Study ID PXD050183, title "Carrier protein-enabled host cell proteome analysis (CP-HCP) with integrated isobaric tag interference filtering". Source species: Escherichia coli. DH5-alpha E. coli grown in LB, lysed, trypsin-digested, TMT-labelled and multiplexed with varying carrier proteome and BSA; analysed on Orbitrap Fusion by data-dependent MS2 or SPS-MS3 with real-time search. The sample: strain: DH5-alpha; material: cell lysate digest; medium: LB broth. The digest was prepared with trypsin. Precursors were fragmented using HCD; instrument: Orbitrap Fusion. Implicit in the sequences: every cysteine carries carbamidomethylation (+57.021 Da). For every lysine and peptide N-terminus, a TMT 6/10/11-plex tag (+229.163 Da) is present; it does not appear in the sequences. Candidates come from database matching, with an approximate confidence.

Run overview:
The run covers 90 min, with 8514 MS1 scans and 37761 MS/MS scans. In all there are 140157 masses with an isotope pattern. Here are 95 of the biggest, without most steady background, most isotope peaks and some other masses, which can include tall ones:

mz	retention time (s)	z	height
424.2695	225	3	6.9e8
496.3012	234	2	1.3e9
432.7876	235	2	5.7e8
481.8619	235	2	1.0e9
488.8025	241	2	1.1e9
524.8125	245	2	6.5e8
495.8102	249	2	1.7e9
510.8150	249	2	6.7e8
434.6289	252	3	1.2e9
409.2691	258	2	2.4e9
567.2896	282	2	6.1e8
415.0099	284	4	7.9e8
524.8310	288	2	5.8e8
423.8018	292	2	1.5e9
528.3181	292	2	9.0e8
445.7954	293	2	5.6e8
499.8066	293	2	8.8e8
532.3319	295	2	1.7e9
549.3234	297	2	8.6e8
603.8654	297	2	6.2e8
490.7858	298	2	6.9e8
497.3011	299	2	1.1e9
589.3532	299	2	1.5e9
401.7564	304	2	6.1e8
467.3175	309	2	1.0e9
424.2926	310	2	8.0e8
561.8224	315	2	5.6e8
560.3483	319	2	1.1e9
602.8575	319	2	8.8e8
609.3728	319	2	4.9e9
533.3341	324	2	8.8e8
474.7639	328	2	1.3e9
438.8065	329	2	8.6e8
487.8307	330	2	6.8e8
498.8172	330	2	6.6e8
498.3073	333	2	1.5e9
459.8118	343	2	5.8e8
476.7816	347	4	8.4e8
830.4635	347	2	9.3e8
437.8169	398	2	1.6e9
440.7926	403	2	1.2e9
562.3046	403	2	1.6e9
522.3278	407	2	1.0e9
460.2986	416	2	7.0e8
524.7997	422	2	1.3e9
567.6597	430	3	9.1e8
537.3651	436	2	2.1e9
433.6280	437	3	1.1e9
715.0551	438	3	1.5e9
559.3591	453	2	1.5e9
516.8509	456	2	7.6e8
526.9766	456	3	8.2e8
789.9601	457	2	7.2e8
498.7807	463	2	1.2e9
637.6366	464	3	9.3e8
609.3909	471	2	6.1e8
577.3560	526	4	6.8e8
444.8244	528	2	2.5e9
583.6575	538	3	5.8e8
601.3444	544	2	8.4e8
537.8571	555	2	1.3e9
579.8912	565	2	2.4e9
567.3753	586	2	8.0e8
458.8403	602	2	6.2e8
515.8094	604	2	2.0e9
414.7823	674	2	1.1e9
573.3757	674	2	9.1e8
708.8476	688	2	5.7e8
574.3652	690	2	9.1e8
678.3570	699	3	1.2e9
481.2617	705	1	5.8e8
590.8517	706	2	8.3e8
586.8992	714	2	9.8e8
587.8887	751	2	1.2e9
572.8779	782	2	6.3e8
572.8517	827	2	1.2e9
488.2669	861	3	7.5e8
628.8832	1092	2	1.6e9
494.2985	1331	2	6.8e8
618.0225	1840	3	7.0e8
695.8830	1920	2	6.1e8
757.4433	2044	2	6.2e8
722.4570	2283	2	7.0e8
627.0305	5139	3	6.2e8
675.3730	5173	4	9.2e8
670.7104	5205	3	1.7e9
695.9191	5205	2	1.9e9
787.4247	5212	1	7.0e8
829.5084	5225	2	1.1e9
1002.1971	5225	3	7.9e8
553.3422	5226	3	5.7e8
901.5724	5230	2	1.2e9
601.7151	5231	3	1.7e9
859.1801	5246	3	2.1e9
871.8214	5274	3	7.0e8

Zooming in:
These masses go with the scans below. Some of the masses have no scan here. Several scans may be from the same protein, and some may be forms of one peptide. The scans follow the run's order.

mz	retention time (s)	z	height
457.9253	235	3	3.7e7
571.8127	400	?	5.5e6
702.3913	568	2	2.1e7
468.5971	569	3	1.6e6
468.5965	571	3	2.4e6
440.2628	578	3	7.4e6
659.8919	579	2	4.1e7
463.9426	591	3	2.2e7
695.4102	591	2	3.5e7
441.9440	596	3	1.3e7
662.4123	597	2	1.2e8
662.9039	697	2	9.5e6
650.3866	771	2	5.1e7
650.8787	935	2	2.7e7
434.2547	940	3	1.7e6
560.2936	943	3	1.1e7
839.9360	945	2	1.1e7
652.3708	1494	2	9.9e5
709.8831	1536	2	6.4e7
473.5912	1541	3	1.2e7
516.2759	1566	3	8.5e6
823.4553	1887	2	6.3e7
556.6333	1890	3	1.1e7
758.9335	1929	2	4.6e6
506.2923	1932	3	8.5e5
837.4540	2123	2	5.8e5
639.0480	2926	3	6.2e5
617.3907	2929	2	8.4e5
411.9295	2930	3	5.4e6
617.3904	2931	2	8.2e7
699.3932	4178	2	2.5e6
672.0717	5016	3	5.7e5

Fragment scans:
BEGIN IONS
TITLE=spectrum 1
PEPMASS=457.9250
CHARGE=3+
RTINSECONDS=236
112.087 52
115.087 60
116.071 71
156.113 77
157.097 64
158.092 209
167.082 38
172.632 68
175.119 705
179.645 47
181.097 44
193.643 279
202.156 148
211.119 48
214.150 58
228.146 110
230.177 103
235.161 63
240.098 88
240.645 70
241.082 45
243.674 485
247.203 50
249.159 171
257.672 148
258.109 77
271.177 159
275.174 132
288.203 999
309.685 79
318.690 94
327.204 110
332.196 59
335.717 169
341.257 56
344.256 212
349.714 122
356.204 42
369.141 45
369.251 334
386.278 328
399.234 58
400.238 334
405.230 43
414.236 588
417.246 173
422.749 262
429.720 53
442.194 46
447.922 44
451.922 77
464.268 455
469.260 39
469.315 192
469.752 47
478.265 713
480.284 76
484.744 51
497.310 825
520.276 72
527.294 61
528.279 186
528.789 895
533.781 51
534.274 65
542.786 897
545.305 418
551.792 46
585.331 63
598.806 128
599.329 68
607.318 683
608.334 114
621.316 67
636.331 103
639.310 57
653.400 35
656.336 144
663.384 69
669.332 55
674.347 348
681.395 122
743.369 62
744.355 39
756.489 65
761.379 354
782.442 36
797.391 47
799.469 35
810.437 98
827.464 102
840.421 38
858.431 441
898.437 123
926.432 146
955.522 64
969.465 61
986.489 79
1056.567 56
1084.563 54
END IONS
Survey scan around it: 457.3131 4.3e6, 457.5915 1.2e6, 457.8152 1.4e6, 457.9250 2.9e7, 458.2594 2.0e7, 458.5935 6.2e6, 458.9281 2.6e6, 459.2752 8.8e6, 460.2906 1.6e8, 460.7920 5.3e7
Marked peaks: 175.119 y1 +R, 288.203 y2 +L, 417.246 y3 +E, 545.305 y4 +Q, 674.347 y5 +E, 761.379 y6 +S, 858.431 y7 +P, 429.720 y7++, 986.489 y8 +Q, 386.278 b1 +R, 193.643 b1++, 257.672 b2++ +Q, 349.714 b4++ +PS, 827.464 b5 +E, 414.236 b5++, 955.522 b6 +Q, 478.265 b6++, 1084.563 b7 +E, 542.786 b7++, 599.329 b8++ +L, 158.092 y1-NH3, 271.177 y2-NH3, 399.234 y3-H2O, 527.294 y4-H2O, 528.279 y4-NH3, 656.336 y5-H2O, 743.369 y6-H2O, 744.355 y6-NH3, 840.421 y7-H2O, 969.465 y8-NH3, 484.744 y8-H2O++, 497.310 b2-NH3, 249.159 b2-NH3++, 681.395 b4-NH3, 810.437 b5-NH3, 405.230 b5-H2O++, 469.260 b6-H2O++, 469.752 b6-NH3++, 533.781 b7-H2O++, 534.274 b7-NH3++, 799.469 a5, 1056.567 a7, 451.922 p-H2O+++, 240.098 EQ-H2O internal, 258.109 EQ internal, 442.194 QPSE internal, 112.087 R-NH3 immonium
Proposed peptide: RQPSEQELR
ID confidence: 0.99
Protein: Bifunctional purine biosynthesis protein PurH (purH, P15639)

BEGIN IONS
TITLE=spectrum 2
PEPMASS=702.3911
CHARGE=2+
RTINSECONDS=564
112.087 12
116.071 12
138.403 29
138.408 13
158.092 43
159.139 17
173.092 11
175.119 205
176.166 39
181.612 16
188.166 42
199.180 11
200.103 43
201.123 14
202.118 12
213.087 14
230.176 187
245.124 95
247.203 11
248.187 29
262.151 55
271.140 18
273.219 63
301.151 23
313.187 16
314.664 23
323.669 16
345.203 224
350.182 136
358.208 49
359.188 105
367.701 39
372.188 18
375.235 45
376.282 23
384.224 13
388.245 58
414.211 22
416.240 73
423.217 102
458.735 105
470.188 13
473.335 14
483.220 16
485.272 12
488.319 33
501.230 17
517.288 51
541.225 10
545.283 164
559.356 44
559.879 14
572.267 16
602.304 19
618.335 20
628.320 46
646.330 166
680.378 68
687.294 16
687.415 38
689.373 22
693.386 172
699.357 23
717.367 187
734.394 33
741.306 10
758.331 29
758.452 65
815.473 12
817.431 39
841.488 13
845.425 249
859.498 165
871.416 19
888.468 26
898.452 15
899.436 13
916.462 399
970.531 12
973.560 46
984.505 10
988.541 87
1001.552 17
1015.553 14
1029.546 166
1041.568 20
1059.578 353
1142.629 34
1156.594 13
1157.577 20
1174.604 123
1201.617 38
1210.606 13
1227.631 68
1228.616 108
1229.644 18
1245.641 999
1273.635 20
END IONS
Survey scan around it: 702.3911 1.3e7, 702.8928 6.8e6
Marked peaks: 175.119 y1 +R, 262.151 y2 +S, 375.235 y3 +I, 488.319 y4 +I, 559.356 y5 +A, 687.415 y6 +Q, 758.452 y7 +A, 859.498 y8 +T, 988.541 y9 +E, 1059.578 y10 +A, 345.203 b1 +D, 416.240 b2 +A, 545.283 b3 +E, 646.330 b4 +T, 717.367 b5 +A, 845.425 b6 +Q, 916.462 b7 +A, 1029.546 b8 +I, 1142.629 b9 +I, 1229.644 b10 +S, 158.092 y1-NH3, 245.124 y2-NH3, 358.208 y3-NH3, 841.488 y8-H2O, 970.531 y9-H2O, 1041.568 y10-H2O, 628.320 b4-H2O, 699.357 b5-H2O, 898.452 b7-H2O, 899.436 b7-NH3, 388.245 a2, 517.288 a3, 817.431 a6, 888.468 a7, 1001.552 a8, 693.386 p-H2O++, 173.092 TA internal, 200.103 AQ internal, 201.123 IS internal, 271.140 AQA internal, 301.151 TAQ internal, 313.187 QAI internal, 372.188 TAQA internal, 384.224 AQAI internal, 112.087 R-NH3 immonium
Proposed peptide: DAETAQAIISR
ID confidence: 0.99
Protein: Bifunctional purine biosynthesis protein PurH (purH, P15639)

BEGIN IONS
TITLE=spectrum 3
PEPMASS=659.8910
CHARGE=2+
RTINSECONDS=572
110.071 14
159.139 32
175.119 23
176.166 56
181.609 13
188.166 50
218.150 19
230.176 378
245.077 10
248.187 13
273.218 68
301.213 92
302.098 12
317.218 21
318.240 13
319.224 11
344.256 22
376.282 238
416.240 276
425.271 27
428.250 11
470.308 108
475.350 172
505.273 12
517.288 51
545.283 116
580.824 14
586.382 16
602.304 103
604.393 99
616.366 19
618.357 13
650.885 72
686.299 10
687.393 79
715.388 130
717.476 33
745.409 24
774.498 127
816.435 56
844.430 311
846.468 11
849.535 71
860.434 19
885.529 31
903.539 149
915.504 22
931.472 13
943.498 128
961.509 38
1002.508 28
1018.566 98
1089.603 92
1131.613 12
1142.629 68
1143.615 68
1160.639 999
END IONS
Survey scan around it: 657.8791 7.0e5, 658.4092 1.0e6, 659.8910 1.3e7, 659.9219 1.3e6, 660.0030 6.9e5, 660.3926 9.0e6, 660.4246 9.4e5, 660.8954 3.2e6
Marked peaks: 376.282 y1 +K, 475.350 y2 +V, 604.393 y3 +E, 717.476 y4 +L, 774.498 y5 +G, 903.539 y6 +E, 1018.566 y7 +D, 301.213 b1 +A, 416.240 b2 +D, 545.283 b3 +E, 602.304 b4 +G, 715.388 b5 +L, 844.430 b6 +E, 943.498 b7 +V, 586.382 y3-H2O, 885.529 y6-H2O, 273.218 a1, 517.288 a3, 687.393 a5, 816.435 a6, 915.504 a7, 650.885 p-H2O++, 245.077 DE internal, 302.098 DEG internal
Proposed peptide: ADEGLEVK
ID confidence: 0.99
Protein: Bifunctional purine biosynthesis protein PurH (purH, P15639)

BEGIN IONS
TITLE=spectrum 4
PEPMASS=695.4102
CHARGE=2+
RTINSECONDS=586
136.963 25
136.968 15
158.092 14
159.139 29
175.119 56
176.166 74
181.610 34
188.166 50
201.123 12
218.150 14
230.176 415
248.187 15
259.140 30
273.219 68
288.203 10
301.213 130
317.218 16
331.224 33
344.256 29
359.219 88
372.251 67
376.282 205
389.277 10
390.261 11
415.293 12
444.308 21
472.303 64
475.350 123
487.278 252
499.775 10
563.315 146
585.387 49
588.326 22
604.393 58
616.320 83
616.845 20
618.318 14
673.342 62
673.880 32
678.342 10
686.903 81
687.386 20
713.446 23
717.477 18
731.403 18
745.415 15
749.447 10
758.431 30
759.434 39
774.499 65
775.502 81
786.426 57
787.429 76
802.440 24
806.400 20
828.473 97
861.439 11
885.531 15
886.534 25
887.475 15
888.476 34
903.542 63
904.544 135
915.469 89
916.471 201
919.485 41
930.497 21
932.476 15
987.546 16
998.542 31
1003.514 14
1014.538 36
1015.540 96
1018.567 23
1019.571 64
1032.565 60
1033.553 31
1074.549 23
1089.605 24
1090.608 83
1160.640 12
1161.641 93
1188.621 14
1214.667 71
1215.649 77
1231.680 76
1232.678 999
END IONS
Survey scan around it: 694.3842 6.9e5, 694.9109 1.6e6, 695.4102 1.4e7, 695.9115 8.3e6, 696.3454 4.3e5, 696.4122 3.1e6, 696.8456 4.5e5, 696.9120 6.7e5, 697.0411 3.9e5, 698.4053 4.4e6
Against scan 3, the neutral mass is about 71.04 Da heavier. Shared peaks include scan 3's b1, y1, y2, y3, y4, y5, y6 and y7. Shifted by that mass: scan 3's b2 to 487.278 (b3 here), b3 to 616.320 (b4 here), b4 to 673.342 (b5 here), b5 to 786.426 (b6 here), b6 to 915.469 (b7 here).
Marked peaks: 376.282 y1 +K, 475.350 y2 +V, 604.393 y3 +E, 717.477 y4 +L, 774.499 y5 +G, 903.542 y6 +E, 1018.567 y7 +D, 1089.605 y8 +A, 301.213 b1 +A, 372.251 b2 +A, 487.278 b3 +D, 616.320 b4 +E, 673.342 b5 +G, 786.426 b6 +L, 915.469 b7 +E, 1014.538 b8 +V, 885.531 y6-H2O, 273.219 a1, 344.256 a2, 588.326 a4, 758.431 a6, 887.475 a7, 686.903 p-NH3++
Proposed peptide: AADEGLEVK
ID confidence: 0.99
Protein: Bifunctional purine biosynthesis protein PurH (purH, P15639)

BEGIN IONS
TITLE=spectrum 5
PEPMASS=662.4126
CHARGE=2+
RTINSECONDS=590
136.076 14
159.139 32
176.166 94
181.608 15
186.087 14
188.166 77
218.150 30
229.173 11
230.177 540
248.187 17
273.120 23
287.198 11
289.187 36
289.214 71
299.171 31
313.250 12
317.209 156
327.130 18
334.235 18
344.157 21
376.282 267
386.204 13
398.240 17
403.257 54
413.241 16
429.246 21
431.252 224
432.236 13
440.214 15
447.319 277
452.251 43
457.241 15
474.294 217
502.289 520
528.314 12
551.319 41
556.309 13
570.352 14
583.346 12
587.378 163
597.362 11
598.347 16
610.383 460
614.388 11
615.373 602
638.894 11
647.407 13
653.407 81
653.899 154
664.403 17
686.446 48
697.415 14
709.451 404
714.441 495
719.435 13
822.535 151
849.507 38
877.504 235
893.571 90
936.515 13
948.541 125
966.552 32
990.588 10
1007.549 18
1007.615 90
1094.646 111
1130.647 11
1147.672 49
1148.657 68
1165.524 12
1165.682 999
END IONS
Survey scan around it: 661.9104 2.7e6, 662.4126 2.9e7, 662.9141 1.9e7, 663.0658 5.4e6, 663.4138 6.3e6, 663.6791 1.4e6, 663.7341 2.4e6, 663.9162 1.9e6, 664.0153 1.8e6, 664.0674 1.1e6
Marked peaks: 376.282 y1 +K, 447.319 y2 +A, 610.383 y3 +Y, 709.451 y4 +V, 822.535 y5 +I, 893.571 y6 +A, 1007.615 y7 +N, 317.209 b1 +S, 431.252 b2 +N, 502.289 b3 +A, 615.373 b4 +I, 714.441 b5 +V, 877.504 b6 +Y, 948.541 b7 +A, 990.588 y7-NH3, 413.241 b2-H2O, 597.362 b4-H2O, 598.347 b4-NH3, 697.415 b5-NH3, 289.214 a1, 403.257 a2, 474.294 a3, 587.378 a4, 686.446 a5, 849.507 a6, 653.407 p-H2O++, 653.899 p-NH3++, 186.087 NA internal, 299.171 NAI internal, 398.240 NAIV internal, 136.076 Y immonium
Proposed peptide: SNAIVYAK
ID confidence: 0.99
Protein: Bifunctional purine biosynthesis protein PurH (purH, P15639)

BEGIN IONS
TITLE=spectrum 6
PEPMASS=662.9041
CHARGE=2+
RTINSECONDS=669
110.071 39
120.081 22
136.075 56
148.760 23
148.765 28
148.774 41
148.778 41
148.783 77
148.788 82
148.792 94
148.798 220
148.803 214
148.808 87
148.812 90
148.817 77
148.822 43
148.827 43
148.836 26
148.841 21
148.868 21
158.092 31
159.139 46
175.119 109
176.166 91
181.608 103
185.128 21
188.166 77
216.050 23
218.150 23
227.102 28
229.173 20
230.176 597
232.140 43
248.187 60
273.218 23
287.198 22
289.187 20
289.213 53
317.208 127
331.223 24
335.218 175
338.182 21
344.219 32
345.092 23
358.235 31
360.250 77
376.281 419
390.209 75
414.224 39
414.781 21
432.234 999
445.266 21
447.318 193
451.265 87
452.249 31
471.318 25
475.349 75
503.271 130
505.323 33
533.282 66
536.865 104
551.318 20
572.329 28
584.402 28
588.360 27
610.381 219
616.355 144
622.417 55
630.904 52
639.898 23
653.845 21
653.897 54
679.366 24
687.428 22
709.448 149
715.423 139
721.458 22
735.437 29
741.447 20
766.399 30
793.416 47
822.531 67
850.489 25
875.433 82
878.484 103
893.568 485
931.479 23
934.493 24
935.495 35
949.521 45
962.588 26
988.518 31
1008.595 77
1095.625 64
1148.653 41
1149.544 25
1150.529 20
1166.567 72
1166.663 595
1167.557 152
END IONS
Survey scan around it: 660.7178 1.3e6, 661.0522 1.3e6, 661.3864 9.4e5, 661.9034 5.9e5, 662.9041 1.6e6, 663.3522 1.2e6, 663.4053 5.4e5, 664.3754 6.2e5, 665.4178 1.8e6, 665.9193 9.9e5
Compared with scan 5, the neutral mass is about 0.98 Da heavier. The peaks in common include that scan's b1, y1, y2, y3, y4, y5 and y6. Moved by the same mass: that scan's b2 to 432.234, b3 to 503.271, b4 to 616.355, b5 to 715.423, b6 to 878.484.
Marked peaks: 376.281 y1 +K, 447.318 y2 +A, 610.381 y3 +Y, 709.448 y4 +V, 822.531 y5 +I, 893.568 y6 +A, 1008.595 y7 +N(+0.98), 317.208 b1 +S, 432.234 b2 +N(+0.98), 503.271 b3 +A, 616.355 b4 +I, 715.423 b5 +V, 878.484 b6 +Y, 949.521 b7 +A, 414.224 b2-H2O, 289.213 a1, 588.360 a4, 687.428 a5, 850.489 a6, 653.897 p-H2O++, 185.128 AI internal, 136.075 Y immonium
Proposed peptide: SN(+0.98)AIVYAK
ID confidence: 0.99
Protein: Bifunctional purine biosynthesis protein PurH (purH, P15639)

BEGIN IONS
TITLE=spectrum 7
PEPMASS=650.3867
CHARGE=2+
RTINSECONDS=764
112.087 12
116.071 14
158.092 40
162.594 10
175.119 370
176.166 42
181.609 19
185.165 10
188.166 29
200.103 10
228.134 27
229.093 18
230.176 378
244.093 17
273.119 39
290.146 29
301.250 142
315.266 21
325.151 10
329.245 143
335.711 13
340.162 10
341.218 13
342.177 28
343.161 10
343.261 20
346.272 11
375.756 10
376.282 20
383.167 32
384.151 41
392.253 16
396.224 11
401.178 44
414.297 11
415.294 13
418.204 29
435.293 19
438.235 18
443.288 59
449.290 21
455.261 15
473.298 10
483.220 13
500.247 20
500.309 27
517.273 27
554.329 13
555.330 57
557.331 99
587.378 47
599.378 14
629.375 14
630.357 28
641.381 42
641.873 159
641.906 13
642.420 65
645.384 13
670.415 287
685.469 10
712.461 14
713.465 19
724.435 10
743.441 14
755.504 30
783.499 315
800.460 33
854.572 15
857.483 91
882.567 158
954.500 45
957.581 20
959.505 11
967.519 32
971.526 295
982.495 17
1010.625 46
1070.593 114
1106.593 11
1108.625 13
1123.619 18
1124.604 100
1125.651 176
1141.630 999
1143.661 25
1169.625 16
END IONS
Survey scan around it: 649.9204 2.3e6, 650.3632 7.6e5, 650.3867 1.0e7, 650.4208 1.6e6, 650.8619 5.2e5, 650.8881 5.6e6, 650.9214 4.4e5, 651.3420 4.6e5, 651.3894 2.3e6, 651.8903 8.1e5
Marked peaks: 175.119 y1 +R, 290.146 y2 +D, 418.204 y3 +Q, 517.273 y4 +V, 630.357 y5 +L, 743.441 y6 +L, 800.460 y7 +G, 857.483 y8 +G, 971.526 y9 +N, 329.245 b1 +V, 443.288 b2 +N, 500.309 b3 +G, 557.331 b4 +G, 670.415 b5 +L, 783.499 b6 +L, 882.567 b7 +V, 1010.625 b8 +Q, 1125.651 b9 +D, 158.092 y1-NH3, 273.119 y2-NH3, 401.178 y3-NH3, 500.247 y4-NH3, 954.500 y9-NH3, 1108.625 b9-NH3, 415.294 a2, 755.504 a6, 854.572 a7, 641.381 p-H2O++, 641.873 p-NH3++, 228.134 VQ internal, 229.093 NGG internal, 244.093 QD internal, 341.218 LVQ internal, 342.177 NGGL internal, 343.161 VQD internal, 112.087 R-NH3 immonium
Proposed peptide: VNGGLLVQDR
ID confidence: 0.99
Protein: Bifunctional purine biosynthesis protein PurH (purH, P15639)

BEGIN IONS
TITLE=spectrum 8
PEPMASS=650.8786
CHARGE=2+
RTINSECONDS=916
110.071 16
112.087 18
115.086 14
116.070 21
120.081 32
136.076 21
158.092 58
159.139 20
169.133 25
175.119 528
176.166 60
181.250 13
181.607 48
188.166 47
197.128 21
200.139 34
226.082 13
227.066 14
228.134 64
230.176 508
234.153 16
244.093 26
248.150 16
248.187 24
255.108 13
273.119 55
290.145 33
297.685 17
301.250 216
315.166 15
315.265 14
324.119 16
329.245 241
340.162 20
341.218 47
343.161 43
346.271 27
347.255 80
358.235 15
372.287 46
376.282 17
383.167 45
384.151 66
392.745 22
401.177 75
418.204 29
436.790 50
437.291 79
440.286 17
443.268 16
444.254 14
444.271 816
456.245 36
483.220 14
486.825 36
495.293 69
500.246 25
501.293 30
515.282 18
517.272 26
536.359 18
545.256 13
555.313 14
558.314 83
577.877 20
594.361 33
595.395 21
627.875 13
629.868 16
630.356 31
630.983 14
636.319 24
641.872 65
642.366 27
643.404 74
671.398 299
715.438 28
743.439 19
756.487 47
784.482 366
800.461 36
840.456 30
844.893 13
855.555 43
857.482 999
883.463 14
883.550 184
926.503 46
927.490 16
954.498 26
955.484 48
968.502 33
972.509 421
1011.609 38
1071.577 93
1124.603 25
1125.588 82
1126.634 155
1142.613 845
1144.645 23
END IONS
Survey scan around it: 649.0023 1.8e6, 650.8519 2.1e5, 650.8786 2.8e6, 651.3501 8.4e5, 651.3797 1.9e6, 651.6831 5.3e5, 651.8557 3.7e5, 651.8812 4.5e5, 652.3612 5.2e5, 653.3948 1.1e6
Relative to scan 7, the neutral mass is about 0.98 Da heavier. Shared peaks include that scan's y1, y2, y3, y4, y5, y6, y7 and y8. Moved by the same mass: scan 7's b2 to 444.271, b3 to 501.293, b4 to 558.314, b5 to 671.398, b6 to 784.482.
Marked peaks: 175.119 y1 +R, 290.145 y2 +D, 418.204 y3 +Q, 517.272 y4 +V, 630.356 y5 +L, 743.439 y6 +L, 800.461 y7 +G, 857.482 y8 +G, 972.509 y9 +N(+0.98), 329.245 b1 +V, 444.271 b2 +N(+0.98), 501.293 b3 +G, 558.314 b4 +G, 671.398 b5 +L, 784.482 b6 +L, 883.550 b7 +V, 1011.609 b8 +Q, 1126.634 b9 +D, 158.092 y1-NH3, 273.119 y2-NH3, 401.177 y3-NH3, 500.246 y4-NH3, 840.456 y8-NH3, 954.498 y9-H2O, 955.484 y9-NH3, 301.250 a1, 756.487 a6, 855.555 a7, 641.872 p-H2O++, 642.366 p-NH3++, 200.139 VQ-CO internal, 228.134 VQ internal, 244.093 QD internal, 341.218 LVQ internal, 343.161 VQD internal, 456.245 LVQD internal, 112.087 R-NH3 immonium
Proposed peptide: VN(+0.98)GGLLVQDR
ID confidence: 0.99
Protein: Bifunctional purine biosynthesis protein PurH (purH, P15639)

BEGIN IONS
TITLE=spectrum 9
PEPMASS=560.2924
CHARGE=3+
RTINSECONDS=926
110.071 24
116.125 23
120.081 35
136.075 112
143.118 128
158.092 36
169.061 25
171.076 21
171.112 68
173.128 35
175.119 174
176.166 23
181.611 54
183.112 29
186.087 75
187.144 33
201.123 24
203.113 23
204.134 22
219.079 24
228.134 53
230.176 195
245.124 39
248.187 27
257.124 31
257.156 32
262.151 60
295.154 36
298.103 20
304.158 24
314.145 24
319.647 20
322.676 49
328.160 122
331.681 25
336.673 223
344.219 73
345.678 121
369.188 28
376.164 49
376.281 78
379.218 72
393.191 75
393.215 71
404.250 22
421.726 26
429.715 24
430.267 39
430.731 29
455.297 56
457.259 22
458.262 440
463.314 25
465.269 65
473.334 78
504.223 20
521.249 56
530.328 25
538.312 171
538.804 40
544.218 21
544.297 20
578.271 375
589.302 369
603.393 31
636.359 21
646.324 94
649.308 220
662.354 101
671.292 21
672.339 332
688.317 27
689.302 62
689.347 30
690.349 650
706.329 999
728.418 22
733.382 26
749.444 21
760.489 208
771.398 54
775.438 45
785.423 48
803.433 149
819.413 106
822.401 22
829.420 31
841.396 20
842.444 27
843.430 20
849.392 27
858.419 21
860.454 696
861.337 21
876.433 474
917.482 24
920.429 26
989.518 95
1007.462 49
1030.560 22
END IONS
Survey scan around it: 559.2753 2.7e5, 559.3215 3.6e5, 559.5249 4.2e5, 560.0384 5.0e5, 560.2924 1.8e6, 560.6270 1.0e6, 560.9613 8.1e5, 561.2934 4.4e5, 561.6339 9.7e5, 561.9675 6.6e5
Marked peaks: 175.119 y1 +R, 262.151 y2 +S, 393.191 y3 +M, 521.249 y4 +Q, 578.271 y5 +G, 649.308 y6 +A, 706.329 y7 +G, 819.413 y8 +I, 876.433 y9 +G, 989.518 y10 +I, 589.302 b3 +NNM, 690.349 b4 +T, 803.433 b5 +I, 860.454 b6 +G, 1030.560 b8 +IG, 158.092 y1-NH3, 245.124 y2-NH3, 376.164 y3-NH3, 504.223 y4-NH3, 688.317 y7-H2O, 689.302 y7-NH3, 858.419 y9-H2O, 429.715 y9-H2O++, 672.339 b4-H2O, 785.423 b5-H2O, 842.444 b6-H2O, 843.430 b6-NH3, 775.438 a5, 143.118 IG-CO internal, 171.112 IG internal, 186.087 GQ internal, 219.079 MS internal, 228.134 GIG internal, 257.124 AGQ internal, 314.145 GAGQ internal
Proposed peptide: NNMTIGIGAGQMSR
ID confidence: 0.99
Protein: Bifunctional purine biosynthesis protein PurH (purH, P15639)

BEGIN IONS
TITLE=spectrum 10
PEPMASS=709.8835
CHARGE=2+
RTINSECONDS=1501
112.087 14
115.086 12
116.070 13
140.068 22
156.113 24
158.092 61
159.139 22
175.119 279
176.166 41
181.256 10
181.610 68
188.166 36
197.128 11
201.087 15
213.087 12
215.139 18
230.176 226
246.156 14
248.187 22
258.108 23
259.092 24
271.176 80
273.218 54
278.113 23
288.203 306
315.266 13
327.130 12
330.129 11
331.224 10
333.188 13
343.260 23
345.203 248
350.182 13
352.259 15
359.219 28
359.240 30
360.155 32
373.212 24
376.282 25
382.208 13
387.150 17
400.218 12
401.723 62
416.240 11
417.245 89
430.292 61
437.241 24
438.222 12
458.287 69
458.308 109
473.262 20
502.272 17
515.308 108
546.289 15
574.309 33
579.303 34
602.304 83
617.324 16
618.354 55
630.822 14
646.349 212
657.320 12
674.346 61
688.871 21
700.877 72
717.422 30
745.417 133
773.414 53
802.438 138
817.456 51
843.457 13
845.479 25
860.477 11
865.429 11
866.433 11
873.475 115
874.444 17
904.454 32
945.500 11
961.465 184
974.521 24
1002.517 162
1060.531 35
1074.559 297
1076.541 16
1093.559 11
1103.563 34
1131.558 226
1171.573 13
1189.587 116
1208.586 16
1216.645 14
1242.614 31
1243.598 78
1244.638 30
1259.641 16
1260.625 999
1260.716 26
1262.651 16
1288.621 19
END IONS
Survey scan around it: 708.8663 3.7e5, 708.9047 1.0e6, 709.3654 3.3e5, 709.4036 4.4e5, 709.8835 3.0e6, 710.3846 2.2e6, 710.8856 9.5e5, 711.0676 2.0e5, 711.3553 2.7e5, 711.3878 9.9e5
Marked peaks: 175.119 y1 +R, 288.203 y2 +L, 417.245 y3 +E, 546.289 y4 +E, 617.324 y5 +A, 674.346 y6 +G, 773.414 y7 +V, 904.454 y8 +M, 961.465 y9 +G, 1074.559 y10 +L, 345.203 b1 +D, 458.287 b2 +L, 515.308 b3 +G, 646.349 b4 +M, 745.417 b5 +V, 802.438 b6 +G, 873.475 b7 +A, 1002.517 b8 +E, 1131.558 b9 +E, 1244.638 b10 +L, 158.092 y1-NH3, 271.176 y2-NH3, 400.218 y3-NH3, 657.320 y6-NH3, 430.292 a2, 717.422 a5, 845.479 a7, 974.521 a8, 1103.563 a9, 1216.645 a10, 700.877 p-H2O++, 201.087 AE internal, 258.108 GAE internal, 259.092 EE internal, 330.129 AEE internal, 387.150 GAEE internal, 112.087 R-NH3 immonium
Proposed peptide: DLGMVGAEELR
ID confidence: 0.99
Protein: Bifunctional purine biosynthesis protein PurH (purH, P15639)

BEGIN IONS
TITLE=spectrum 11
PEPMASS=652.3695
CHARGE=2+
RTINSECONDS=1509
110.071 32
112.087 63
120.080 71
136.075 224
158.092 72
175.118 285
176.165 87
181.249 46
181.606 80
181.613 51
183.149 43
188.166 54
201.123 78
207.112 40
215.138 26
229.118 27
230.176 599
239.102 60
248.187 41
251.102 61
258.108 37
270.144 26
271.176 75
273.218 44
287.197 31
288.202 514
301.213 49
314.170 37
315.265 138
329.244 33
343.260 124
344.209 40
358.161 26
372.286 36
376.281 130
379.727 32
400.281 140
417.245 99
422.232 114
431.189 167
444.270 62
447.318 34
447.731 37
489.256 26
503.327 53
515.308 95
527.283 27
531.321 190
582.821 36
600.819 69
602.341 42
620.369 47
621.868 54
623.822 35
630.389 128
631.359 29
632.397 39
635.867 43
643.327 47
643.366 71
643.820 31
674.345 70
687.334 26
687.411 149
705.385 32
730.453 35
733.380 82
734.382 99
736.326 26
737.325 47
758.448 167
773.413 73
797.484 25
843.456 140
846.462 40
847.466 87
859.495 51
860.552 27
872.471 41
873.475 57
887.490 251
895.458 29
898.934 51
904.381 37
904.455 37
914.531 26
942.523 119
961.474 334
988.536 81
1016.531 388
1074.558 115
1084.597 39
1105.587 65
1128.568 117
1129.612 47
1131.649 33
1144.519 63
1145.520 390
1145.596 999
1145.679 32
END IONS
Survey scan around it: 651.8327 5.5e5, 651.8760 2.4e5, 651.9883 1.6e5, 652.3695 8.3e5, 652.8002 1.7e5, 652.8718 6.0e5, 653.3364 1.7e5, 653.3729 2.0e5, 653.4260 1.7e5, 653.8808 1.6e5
Compared with scan 10, the neutral mass is about 115.03 Da lighter. Recurring here: that scan's y1, y2, y3, y6, y7, y8 and y9. Moved by the same mass: that scan's b2 to 343.260 (b1 here), b3 to 400.281 (b2 here), b4 to 531.321 (b3 here), b5 to 630.389 (b4 here), b6 to 687.411 (b5 here).
Marked peaks: 175.118 y1 +R, 288.202 y2 +L, 417.245 y3 +E, 674.345 y6 +GAE, 773.413 y7 +V, 904.455 y8 +M, 961.474 y9 +G, 343.260 b1 +L, 400.281 b2 +G, 531.321 b3 +M, 630.389 b4 +V, 687.411 b5 +G, 758.448 b6 +A, 887.490 b7 +E, 1016.531 b8 +E, 1129.612 b9 +L, 158.092 y1-NH3, 271.176 y2-NH3, 315.265 a1, 372.286 a2, 503.327 a3, 730.453 a6, 859.495 a7, 988.536 a8, 643.366 p-H2O++, 258.108 GAE internal, 112.087 R-NH3 immonium
Proposed peptide: LGMVGAEELR
ID confidence: 0.99
Protein: Bifunctional purine biosynthesis protein PurH (purH, P15639)

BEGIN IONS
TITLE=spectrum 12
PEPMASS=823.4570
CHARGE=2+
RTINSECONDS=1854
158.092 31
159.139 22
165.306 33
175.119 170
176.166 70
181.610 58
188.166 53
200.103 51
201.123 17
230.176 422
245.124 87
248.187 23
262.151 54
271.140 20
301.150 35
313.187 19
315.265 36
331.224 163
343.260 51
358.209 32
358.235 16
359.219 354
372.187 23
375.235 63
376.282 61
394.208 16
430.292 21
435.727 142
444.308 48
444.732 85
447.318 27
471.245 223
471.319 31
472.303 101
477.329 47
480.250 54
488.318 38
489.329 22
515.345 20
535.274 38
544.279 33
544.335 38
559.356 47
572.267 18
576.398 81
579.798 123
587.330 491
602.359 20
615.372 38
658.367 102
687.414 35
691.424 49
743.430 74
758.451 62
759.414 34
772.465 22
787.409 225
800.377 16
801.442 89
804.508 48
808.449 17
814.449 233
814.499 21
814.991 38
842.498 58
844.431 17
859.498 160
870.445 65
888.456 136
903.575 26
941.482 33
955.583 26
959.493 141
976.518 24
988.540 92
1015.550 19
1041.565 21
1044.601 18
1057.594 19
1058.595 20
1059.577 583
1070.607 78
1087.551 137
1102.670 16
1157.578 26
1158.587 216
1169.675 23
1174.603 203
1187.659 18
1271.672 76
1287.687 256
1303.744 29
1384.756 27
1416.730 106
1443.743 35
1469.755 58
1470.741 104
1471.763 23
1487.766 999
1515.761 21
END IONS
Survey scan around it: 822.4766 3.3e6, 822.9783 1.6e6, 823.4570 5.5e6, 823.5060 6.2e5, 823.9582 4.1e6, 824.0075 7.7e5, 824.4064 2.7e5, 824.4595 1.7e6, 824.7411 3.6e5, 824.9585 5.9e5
Relative to scan 2, this peptide measures about 242.13 Da heavier. Shared peaks include scan 2's y3, y4, y5, y6, y7, y8, y9 and y10. Shifted by that mass: that scan's b1 to 587.330 (b3 here), b2 to 658.367 (b4 here), b3 to 787.409 (b5 here), b4 to 888.456 (b6 here), b5 to 959.493 (b7 here).
Marked peaks: 175.119 y1 +R, 262.151 y2 +S, 375.235 y3 +I, 488.318 y4 +I, 559.356 y5 +A, 687.414 y6 +Q, 758.451 y7 +A, 859.498 y8 +T, 988.540 y9 +E, 1059.577 y10 +A, 1174.603 y11 +D, 1287.687 y12 +L, 359.219 b1 +E, 472.303 b2 +L, 587.330 b3 +D, 658.367 b4 +A, 787.409 b5 +E, 888.456 b6 +T, 959.493 b7 +A, 1087.551 b8 +Q, 1158.587 b9 +A, 1271.672 b10 +I, 1384.756 b11 +I, 1471.763 b12 +S, 158.092 y1-NH3, 245.124 y2-NH3, 358.209 y3-NH3, 1041.565 y10-H2O, 1157.578 y11-NH3, 870.445 b6-H2O, 941.482 b7-H2O, 331.224 a1, 444.308 a2, 814.449 p-H2O++, 200.103 AQ internal, 201.123 IS internal, 271.140 AQA internal, 301.150 TAQ internal, 313.187 QAI internal, 372.187 TAQA internal
Proposed peptide: ELDAETAQAIISR
ID confidence: 0.99
Protein: Bifunctional purine biosynthesis protein PurH (purH, P15639)

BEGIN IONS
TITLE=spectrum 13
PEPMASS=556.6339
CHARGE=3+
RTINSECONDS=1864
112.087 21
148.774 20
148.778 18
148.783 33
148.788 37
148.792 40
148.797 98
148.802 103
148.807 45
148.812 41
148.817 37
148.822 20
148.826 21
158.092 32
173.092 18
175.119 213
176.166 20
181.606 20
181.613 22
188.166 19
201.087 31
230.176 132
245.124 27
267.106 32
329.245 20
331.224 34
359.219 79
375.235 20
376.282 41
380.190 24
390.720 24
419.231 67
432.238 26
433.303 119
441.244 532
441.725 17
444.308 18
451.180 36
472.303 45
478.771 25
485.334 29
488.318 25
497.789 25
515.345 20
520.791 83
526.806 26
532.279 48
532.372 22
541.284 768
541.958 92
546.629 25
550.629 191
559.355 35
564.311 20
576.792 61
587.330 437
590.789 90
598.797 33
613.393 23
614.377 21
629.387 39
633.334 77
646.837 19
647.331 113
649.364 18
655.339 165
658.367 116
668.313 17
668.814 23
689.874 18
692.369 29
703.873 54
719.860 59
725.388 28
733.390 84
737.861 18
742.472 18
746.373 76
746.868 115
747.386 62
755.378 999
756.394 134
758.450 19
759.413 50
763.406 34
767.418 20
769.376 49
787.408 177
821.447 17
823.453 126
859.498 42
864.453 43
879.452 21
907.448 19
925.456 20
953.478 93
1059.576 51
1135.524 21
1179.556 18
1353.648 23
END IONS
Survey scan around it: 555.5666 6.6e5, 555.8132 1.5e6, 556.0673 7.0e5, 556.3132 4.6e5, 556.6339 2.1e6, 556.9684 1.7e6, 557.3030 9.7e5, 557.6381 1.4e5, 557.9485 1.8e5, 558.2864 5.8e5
Against scan 12, this peptide measures about 21.98 Da heavier. The peaks in common include scan 12's b4, y1, y3, y4, y5, y7 and y8.
Marked peaks: 175.119 y1 +R, 375.235 y3 +IS, 488.318 y4 +I, 559.355 y5 +A, 758.450 y7 +AQ, 859.498 y8 +T, 541.284 y10++ +AE(+21.98), 598.797 y11++ +D, 655.339 y12++ +L, 658.367 b4, 158.092 y1-NH3, 245.124 y2-NH3, 532.279 y10-H2O++, 1179.556 y11-NH3, 550.629 p-H2O+++, 451.180 LDAE(+21.98) internal, 112.087 R-NH3 immonium
Proposed peptide: ELDAETAQAIISR + a sodium ion in place of a proton (+21.982 Da) (site open)
ID confidence: 0.90
Protein: Bifunctional purine biosynthesis protein PurH (purH, P15639)

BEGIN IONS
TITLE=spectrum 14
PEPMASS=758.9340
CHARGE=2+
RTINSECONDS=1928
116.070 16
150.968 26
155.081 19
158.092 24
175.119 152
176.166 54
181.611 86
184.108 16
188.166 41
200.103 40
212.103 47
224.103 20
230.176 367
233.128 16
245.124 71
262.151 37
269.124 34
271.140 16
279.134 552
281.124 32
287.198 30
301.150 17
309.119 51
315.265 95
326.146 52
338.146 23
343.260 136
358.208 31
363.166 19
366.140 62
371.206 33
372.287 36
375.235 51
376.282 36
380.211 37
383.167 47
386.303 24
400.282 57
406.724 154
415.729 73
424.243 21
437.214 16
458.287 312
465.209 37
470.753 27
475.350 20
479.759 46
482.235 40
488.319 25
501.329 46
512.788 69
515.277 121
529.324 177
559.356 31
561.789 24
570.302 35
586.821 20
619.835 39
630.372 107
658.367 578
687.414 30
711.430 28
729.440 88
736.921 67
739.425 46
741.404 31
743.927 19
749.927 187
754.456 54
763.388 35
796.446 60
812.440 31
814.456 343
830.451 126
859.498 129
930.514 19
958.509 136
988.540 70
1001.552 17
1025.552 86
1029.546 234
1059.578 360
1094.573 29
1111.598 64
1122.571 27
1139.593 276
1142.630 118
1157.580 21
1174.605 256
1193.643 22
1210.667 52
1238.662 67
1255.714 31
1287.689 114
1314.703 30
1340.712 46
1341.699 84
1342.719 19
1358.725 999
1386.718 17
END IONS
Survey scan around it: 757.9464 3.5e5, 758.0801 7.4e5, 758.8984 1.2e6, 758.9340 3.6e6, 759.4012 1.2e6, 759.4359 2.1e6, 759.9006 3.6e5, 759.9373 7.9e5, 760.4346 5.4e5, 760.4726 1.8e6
Compared with scan 2, this peptide measures about 113.09 Da heavier. The peaks in common include that scan's y2, y3, y4, y5, y6, y8, y9 and y10. Moved by the same mass: that scan's b1 to 458.287 (b2 here), b2 to 529.324 (b3 here), b3 to 658.367 (b4 here), b5 to 830.451 (b6 here), b6 to 958.509 (b7 here).
Marked peaks: 175.119 y1 +R, 262.151 y2 +S, 375.235 y3 +I, 488.319 y4 +I, 559.356 y5 +A, 687.414 y6 +Q, 859.498 y8 +TA, 988.540 y9 +E, 1059.578 y10 +A, 1174.605 y11 +D, 343.260 b1 +L, 458.287 b2 +D, 529.324 b3 +A, 658.367 b4 +E, 830.451 b6 +TA, 958.509 b7 +Q, 1029.546 b8 +A, 1142.630 b9 +I, 1255.714 b10 +I, 1342.719 b11 +S, 158.092 y1-NH3, 245.124 y2-NH3, 358.208 y3-NH3, 1157.580 y11-NH3, 741.404 b5-H2O, 812.440 b6-H2O, 1238.662 b10-NH3, 315.265 a1, 501.329 a3, 930.514 a7, 1001.552 a8, 749.927 p-H2O++, 200.103 AQ internal, 271.140 AQA internal, 301.150 TAQ internal
Proposed peptide: LDAETAQAIISR
ID confidence: 0.99
Protein: Bifunctional purine biosynthesis protein PurH (purH, P15639)

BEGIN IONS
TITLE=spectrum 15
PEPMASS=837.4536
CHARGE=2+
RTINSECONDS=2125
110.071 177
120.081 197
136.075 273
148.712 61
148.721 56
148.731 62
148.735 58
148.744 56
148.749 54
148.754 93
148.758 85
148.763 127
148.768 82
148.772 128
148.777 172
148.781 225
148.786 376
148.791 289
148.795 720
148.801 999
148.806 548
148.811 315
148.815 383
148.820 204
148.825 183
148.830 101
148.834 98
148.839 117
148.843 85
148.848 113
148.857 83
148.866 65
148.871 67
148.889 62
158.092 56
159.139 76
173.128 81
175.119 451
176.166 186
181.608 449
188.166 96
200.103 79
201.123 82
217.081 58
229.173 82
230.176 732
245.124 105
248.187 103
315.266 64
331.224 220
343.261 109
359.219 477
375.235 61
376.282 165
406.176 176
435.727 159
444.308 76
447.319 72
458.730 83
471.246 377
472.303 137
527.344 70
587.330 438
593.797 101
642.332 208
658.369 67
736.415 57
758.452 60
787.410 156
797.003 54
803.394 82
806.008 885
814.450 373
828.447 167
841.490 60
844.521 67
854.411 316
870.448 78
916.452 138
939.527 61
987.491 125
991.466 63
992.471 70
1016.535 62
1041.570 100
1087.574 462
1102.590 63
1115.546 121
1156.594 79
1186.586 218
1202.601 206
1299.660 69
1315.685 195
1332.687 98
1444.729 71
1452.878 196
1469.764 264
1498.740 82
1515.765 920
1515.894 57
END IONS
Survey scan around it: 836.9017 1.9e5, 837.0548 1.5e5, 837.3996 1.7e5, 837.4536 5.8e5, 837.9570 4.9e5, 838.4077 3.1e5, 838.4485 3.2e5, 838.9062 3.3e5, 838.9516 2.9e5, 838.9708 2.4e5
Relative to scan 12, the neutral mass is about 27.99 Da heavier. The peaks in common include that scan's b1, b2, b3, b4, b5, y1, y3 and y7. Shifted by that mass: scan 12's b6 to 916.452, b7 to 987.491, b8 to 1115.546, b9 to 1186.586, b10 to 1299.660.
Marked peaks: 175.119 y1 +R, 375.235 y3 +IS, 758.452 y7, 1016.535 y9 +ET(+27.99), 1087.574 y10 +A, 1202.601 y11 +D, 1315.685 y12 +L, 359.219 b1 +E, 472.303 b2 +L, 587.330 b3 +D, 658.369 b4 +A, 787.410 b5 +E, 916.452 b6 +T(+27.99), 987.491 b7 +A, 1115.546 b8 +Q, 1186.586 b9 +A, 1299.660 b10 +I, 158.092 y1-NH3, 245.124 y2-NH3, 331.224 a1, 444.308 a2, 828.447 p-H2O++
Proposed peptide: ELDAET(+27.99)AQAIISR
ID confidence: 0.90
Protein: Bifunctional purine biosynthesis protein PurH (purH, P15639)

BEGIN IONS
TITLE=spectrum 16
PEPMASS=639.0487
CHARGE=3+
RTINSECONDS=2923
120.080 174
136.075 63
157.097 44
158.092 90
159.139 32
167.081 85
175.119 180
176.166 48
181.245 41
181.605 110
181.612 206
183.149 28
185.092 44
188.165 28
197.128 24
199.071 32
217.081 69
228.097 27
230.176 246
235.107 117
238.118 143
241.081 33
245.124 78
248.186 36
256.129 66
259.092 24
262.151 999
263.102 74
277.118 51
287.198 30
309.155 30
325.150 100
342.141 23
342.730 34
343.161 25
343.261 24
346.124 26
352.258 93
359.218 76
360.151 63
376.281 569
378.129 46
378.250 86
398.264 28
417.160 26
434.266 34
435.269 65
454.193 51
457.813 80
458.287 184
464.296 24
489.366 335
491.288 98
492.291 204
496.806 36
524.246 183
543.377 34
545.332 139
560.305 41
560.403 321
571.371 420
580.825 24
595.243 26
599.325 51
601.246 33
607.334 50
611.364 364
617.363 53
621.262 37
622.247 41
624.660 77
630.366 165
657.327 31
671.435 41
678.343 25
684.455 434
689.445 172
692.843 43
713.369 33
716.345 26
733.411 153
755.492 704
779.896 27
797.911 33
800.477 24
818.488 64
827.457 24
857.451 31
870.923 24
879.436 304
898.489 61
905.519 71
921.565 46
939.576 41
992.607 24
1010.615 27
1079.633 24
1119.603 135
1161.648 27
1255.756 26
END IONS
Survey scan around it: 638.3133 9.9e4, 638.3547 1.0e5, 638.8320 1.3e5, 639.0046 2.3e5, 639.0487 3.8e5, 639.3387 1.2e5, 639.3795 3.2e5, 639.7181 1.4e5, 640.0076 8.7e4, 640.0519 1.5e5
Marked peaks: 376.281 y1 +K, 489.366 y2 +L, 560.403 y3 +A, 689.445 y4 +E, 818.488 y5 +E, 905.519 y6 +S, 580.825 y9++ +PSA, 359.218 b1 +E, 458.287 b2 +V, 571.371 b3 +I, 684.455 b4 +I, 755.492 b5 +A, 939.576 b7 +PS, 1010.615 b8 +A, 671.435 y4-H2O, 800.477 y5-H2O, 607.334 y10-H2O++, 921.565 b7-H2O, 992.607 b8-H2O, 1079.633 b9-H2O, 543.377 a3, 238.118 APS-H2O internal, 256.129 APS internal
Proposed peptide: EVIIAPSASEEALK
ID confidence: 0.99
Protein: Bifunctional purine biosynthesis protein PurH (purH, P15639)

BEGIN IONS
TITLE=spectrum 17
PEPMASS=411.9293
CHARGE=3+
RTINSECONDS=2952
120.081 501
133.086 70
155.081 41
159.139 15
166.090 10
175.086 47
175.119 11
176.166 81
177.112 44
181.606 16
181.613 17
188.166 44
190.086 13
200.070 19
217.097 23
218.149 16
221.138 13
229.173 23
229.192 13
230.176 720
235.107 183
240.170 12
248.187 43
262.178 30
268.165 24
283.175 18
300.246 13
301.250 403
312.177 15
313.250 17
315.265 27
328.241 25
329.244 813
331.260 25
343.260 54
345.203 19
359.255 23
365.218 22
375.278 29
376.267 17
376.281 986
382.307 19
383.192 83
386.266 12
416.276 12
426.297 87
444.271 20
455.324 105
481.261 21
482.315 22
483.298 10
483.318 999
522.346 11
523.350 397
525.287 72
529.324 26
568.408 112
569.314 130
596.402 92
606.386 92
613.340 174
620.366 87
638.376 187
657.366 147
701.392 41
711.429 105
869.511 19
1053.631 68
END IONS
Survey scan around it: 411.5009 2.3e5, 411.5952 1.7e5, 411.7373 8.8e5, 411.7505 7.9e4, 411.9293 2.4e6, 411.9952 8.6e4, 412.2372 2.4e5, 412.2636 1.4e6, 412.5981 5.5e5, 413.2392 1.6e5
Marked peaks: 376.281 y1 +K, 523.350 y2 +F, 262.178 y2++, 638.376 y3 +D, 329.244 b1 +V, 426.297 b2 +P, 483.318 b3 +G, 596.402 b4 +L, 711.429 b5 +D, 359.255 y1-NH3, 620.366 y3-H2O, 444.271 y6-H2O++, 301.250 a1, 455.324 a3, 568.408 a4, 120.081 F immonium
Proposed peptide: VPGLDFK
ID confidence: 0.98
Protein: Bifunctional purine biosynthesis protein PurH (purH, P15639)

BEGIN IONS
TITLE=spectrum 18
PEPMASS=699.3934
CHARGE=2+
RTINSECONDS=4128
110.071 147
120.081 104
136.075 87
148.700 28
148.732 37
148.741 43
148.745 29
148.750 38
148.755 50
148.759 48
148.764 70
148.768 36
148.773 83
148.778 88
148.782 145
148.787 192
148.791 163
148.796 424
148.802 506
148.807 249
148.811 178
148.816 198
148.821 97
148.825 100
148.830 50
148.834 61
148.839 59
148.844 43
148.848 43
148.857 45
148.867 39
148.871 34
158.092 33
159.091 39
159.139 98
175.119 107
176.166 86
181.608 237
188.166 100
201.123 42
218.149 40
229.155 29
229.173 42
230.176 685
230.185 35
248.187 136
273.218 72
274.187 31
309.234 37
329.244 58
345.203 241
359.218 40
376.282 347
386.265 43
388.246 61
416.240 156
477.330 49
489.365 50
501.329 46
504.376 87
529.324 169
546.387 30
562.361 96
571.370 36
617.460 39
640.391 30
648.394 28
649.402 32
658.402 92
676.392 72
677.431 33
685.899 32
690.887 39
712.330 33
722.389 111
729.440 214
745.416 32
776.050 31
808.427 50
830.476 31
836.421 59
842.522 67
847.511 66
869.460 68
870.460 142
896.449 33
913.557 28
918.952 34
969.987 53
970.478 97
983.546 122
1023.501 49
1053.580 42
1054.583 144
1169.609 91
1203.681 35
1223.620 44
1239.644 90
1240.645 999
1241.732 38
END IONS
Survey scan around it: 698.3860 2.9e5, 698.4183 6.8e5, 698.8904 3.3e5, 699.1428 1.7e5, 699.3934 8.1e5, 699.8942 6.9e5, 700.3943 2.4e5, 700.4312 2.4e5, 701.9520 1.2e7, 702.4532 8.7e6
Marked peaks: 376.282 y1 +K, 562.361 y2 +W, 722.389 y3 +C, 869.460 y4 +F, 1053.580 y6 +AL, 345.203 b1 +D, 416.240 b2 +A, 529.324 b3 +L, 676.392 b4 +F, 836.421 b5 +C, 388.246 a2, 501.329 a3, 648.394 a4, 808.427 a5, 690.887 p-NH3++, 120.081 F immonium, 159.091 W immonium
Proposed peptide: DALFCWK
ID confidence: 0.99
Protein: Bifunctional purine biosynthesis protein PurH (purH, P15639)

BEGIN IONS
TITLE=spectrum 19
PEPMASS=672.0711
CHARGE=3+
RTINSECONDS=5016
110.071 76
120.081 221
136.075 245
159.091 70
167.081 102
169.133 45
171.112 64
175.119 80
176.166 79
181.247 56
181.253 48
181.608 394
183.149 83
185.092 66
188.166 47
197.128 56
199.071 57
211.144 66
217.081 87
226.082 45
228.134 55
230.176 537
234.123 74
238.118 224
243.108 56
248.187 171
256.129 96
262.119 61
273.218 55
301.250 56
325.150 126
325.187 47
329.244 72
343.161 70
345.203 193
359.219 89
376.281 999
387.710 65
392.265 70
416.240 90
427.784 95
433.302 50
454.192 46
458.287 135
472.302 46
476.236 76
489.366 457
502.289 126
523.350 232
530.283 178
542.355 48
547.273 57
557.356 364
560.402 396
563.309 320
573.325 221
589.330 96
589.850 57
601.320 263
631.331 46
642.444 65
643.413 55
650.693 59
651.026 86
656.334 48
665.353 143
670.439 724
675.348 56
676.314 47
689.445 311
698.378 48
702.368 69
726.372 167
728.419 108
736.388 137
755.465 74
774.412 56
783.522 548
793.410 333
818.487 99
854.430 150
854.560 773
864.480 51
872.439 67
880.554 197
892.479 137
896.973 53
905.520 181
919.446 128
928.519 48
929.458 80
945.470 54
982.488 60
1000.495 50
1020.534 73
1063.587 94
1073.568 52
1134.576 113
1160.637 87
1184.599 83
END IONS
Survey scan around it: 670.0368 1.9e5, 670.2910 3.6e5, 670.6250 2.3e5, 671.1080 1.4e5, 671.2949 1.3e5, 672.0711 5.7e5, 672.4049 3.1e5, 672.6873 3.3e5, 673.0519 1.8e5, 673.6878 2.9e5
Compared with scan 16, this peptide measures about 99.07 Da heavier. Recurring here: that scan's y1, y2, y3, y4, y5 and y6. Shifted by that mass: scan 16's b1 to 458.287 (b2 here), b2 to 557.356 (b3 here), b3 to 670.439 (b4 here), b4 to 783.522 (b5 here), b5 to 854.560 (b6 here).
Marked peaks: 376.281 y1 +K, 489.366 y2 +L, 560.402 y3 +A, 689.445 y4 +E, 818.487 y5 +E, 905.520 y6 +S, 1063.587 y8 +SA, 1160.637 y9 +P, 329.244 b1 +V, 458.287 b2 +E, 557.356 b3 +V, 670.439 b4 +I, 783.522 b5 +I, 854.560 b6 +A, 301.250 a1, 642.444 a4, 238.118 APS-H2O internal, 256.129 APS internal
Proposed peptide: VEVIIAPSASEEALK
ID confidence: 0.99
Protein: Bifunctional purine biosynthesis protein PurH (purH, P15639)

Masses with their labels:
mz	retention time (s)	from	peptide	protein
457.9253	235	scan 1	RQPSEQELR	purH
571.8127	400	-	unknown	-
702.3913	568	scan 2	DAETAQAIISR	purH
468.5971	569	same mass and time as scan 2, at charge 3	DAETAQAIISR	purH
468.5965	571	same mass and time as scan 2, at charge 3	DAETAQAIISR	purH
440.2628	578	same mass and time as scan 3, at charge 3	ADEGLEVK	purH
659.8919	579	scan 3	ADEGLEVK	purH
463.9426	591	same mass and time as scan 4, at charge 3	AADEGLEVK	purH
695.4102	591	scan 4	AADEGLEVK	purH
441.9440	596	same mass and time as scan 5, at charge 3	SNAIVYAK	purH
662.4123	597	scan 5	SNAIVYAK	purH
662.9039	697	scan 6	SN(+0.98)AIVYAK	purH
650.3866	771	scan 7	VNGGLLVQDR	purH
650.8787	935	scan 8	VN(+0.98)GGLLVQDR	purH
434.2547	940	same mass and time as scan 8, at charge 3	VN(+0.98)GGLLVQDR	purH
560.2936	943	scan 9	NNMTIGIGAGQMSR	purH
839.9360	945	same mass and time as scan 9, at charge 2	NNMTIGIGAGQMSR	purH
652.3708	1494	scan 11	LGMVGAEELR	purH
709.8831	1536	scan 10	DLGMVGAEELR	purH
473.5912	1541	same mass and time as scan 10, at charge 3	DLGMVGAEELR	purH
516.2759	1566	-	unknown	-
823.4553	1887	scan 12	ELDAETAQAIISR	purH
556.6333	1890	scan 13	ELDAETAQAIISR + a sodium ion in place of a proton (+21.982 Da) (site open)	purH
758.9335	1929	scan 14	LDAETAQAIISR	purH
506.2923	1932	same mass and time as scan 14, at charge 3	LDAETAQAIISR	purH
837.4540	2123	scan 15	ELDAET(+27.99)AQAIISR	purH
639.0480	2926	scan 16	EVIIAPSASEEALK	purH
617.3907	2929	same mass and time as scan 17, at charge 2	VPGLDFK	purH
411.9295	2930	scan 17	VPGLDFK	purH
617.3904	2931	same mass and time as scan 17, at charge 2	VPGLDFK	purH
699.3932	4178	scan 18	DALFCWK	purH
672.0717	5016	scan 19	VEVIIAPSASEEALK	purH

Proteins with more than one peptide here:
- Scans 1, 2, 3, 4, 5, 6, 7, 8, 9, 10, 11, 12, 13, 14, 15, 16, 17, 18 and 19: 15 peptides of Bifunctional purine biosynthesis protein PurH (purH, P15639). These scans cover residues 325-337, 340-354, 374-380, 382-402, 407-422, 429-450 and 461-469 of its 529 residues.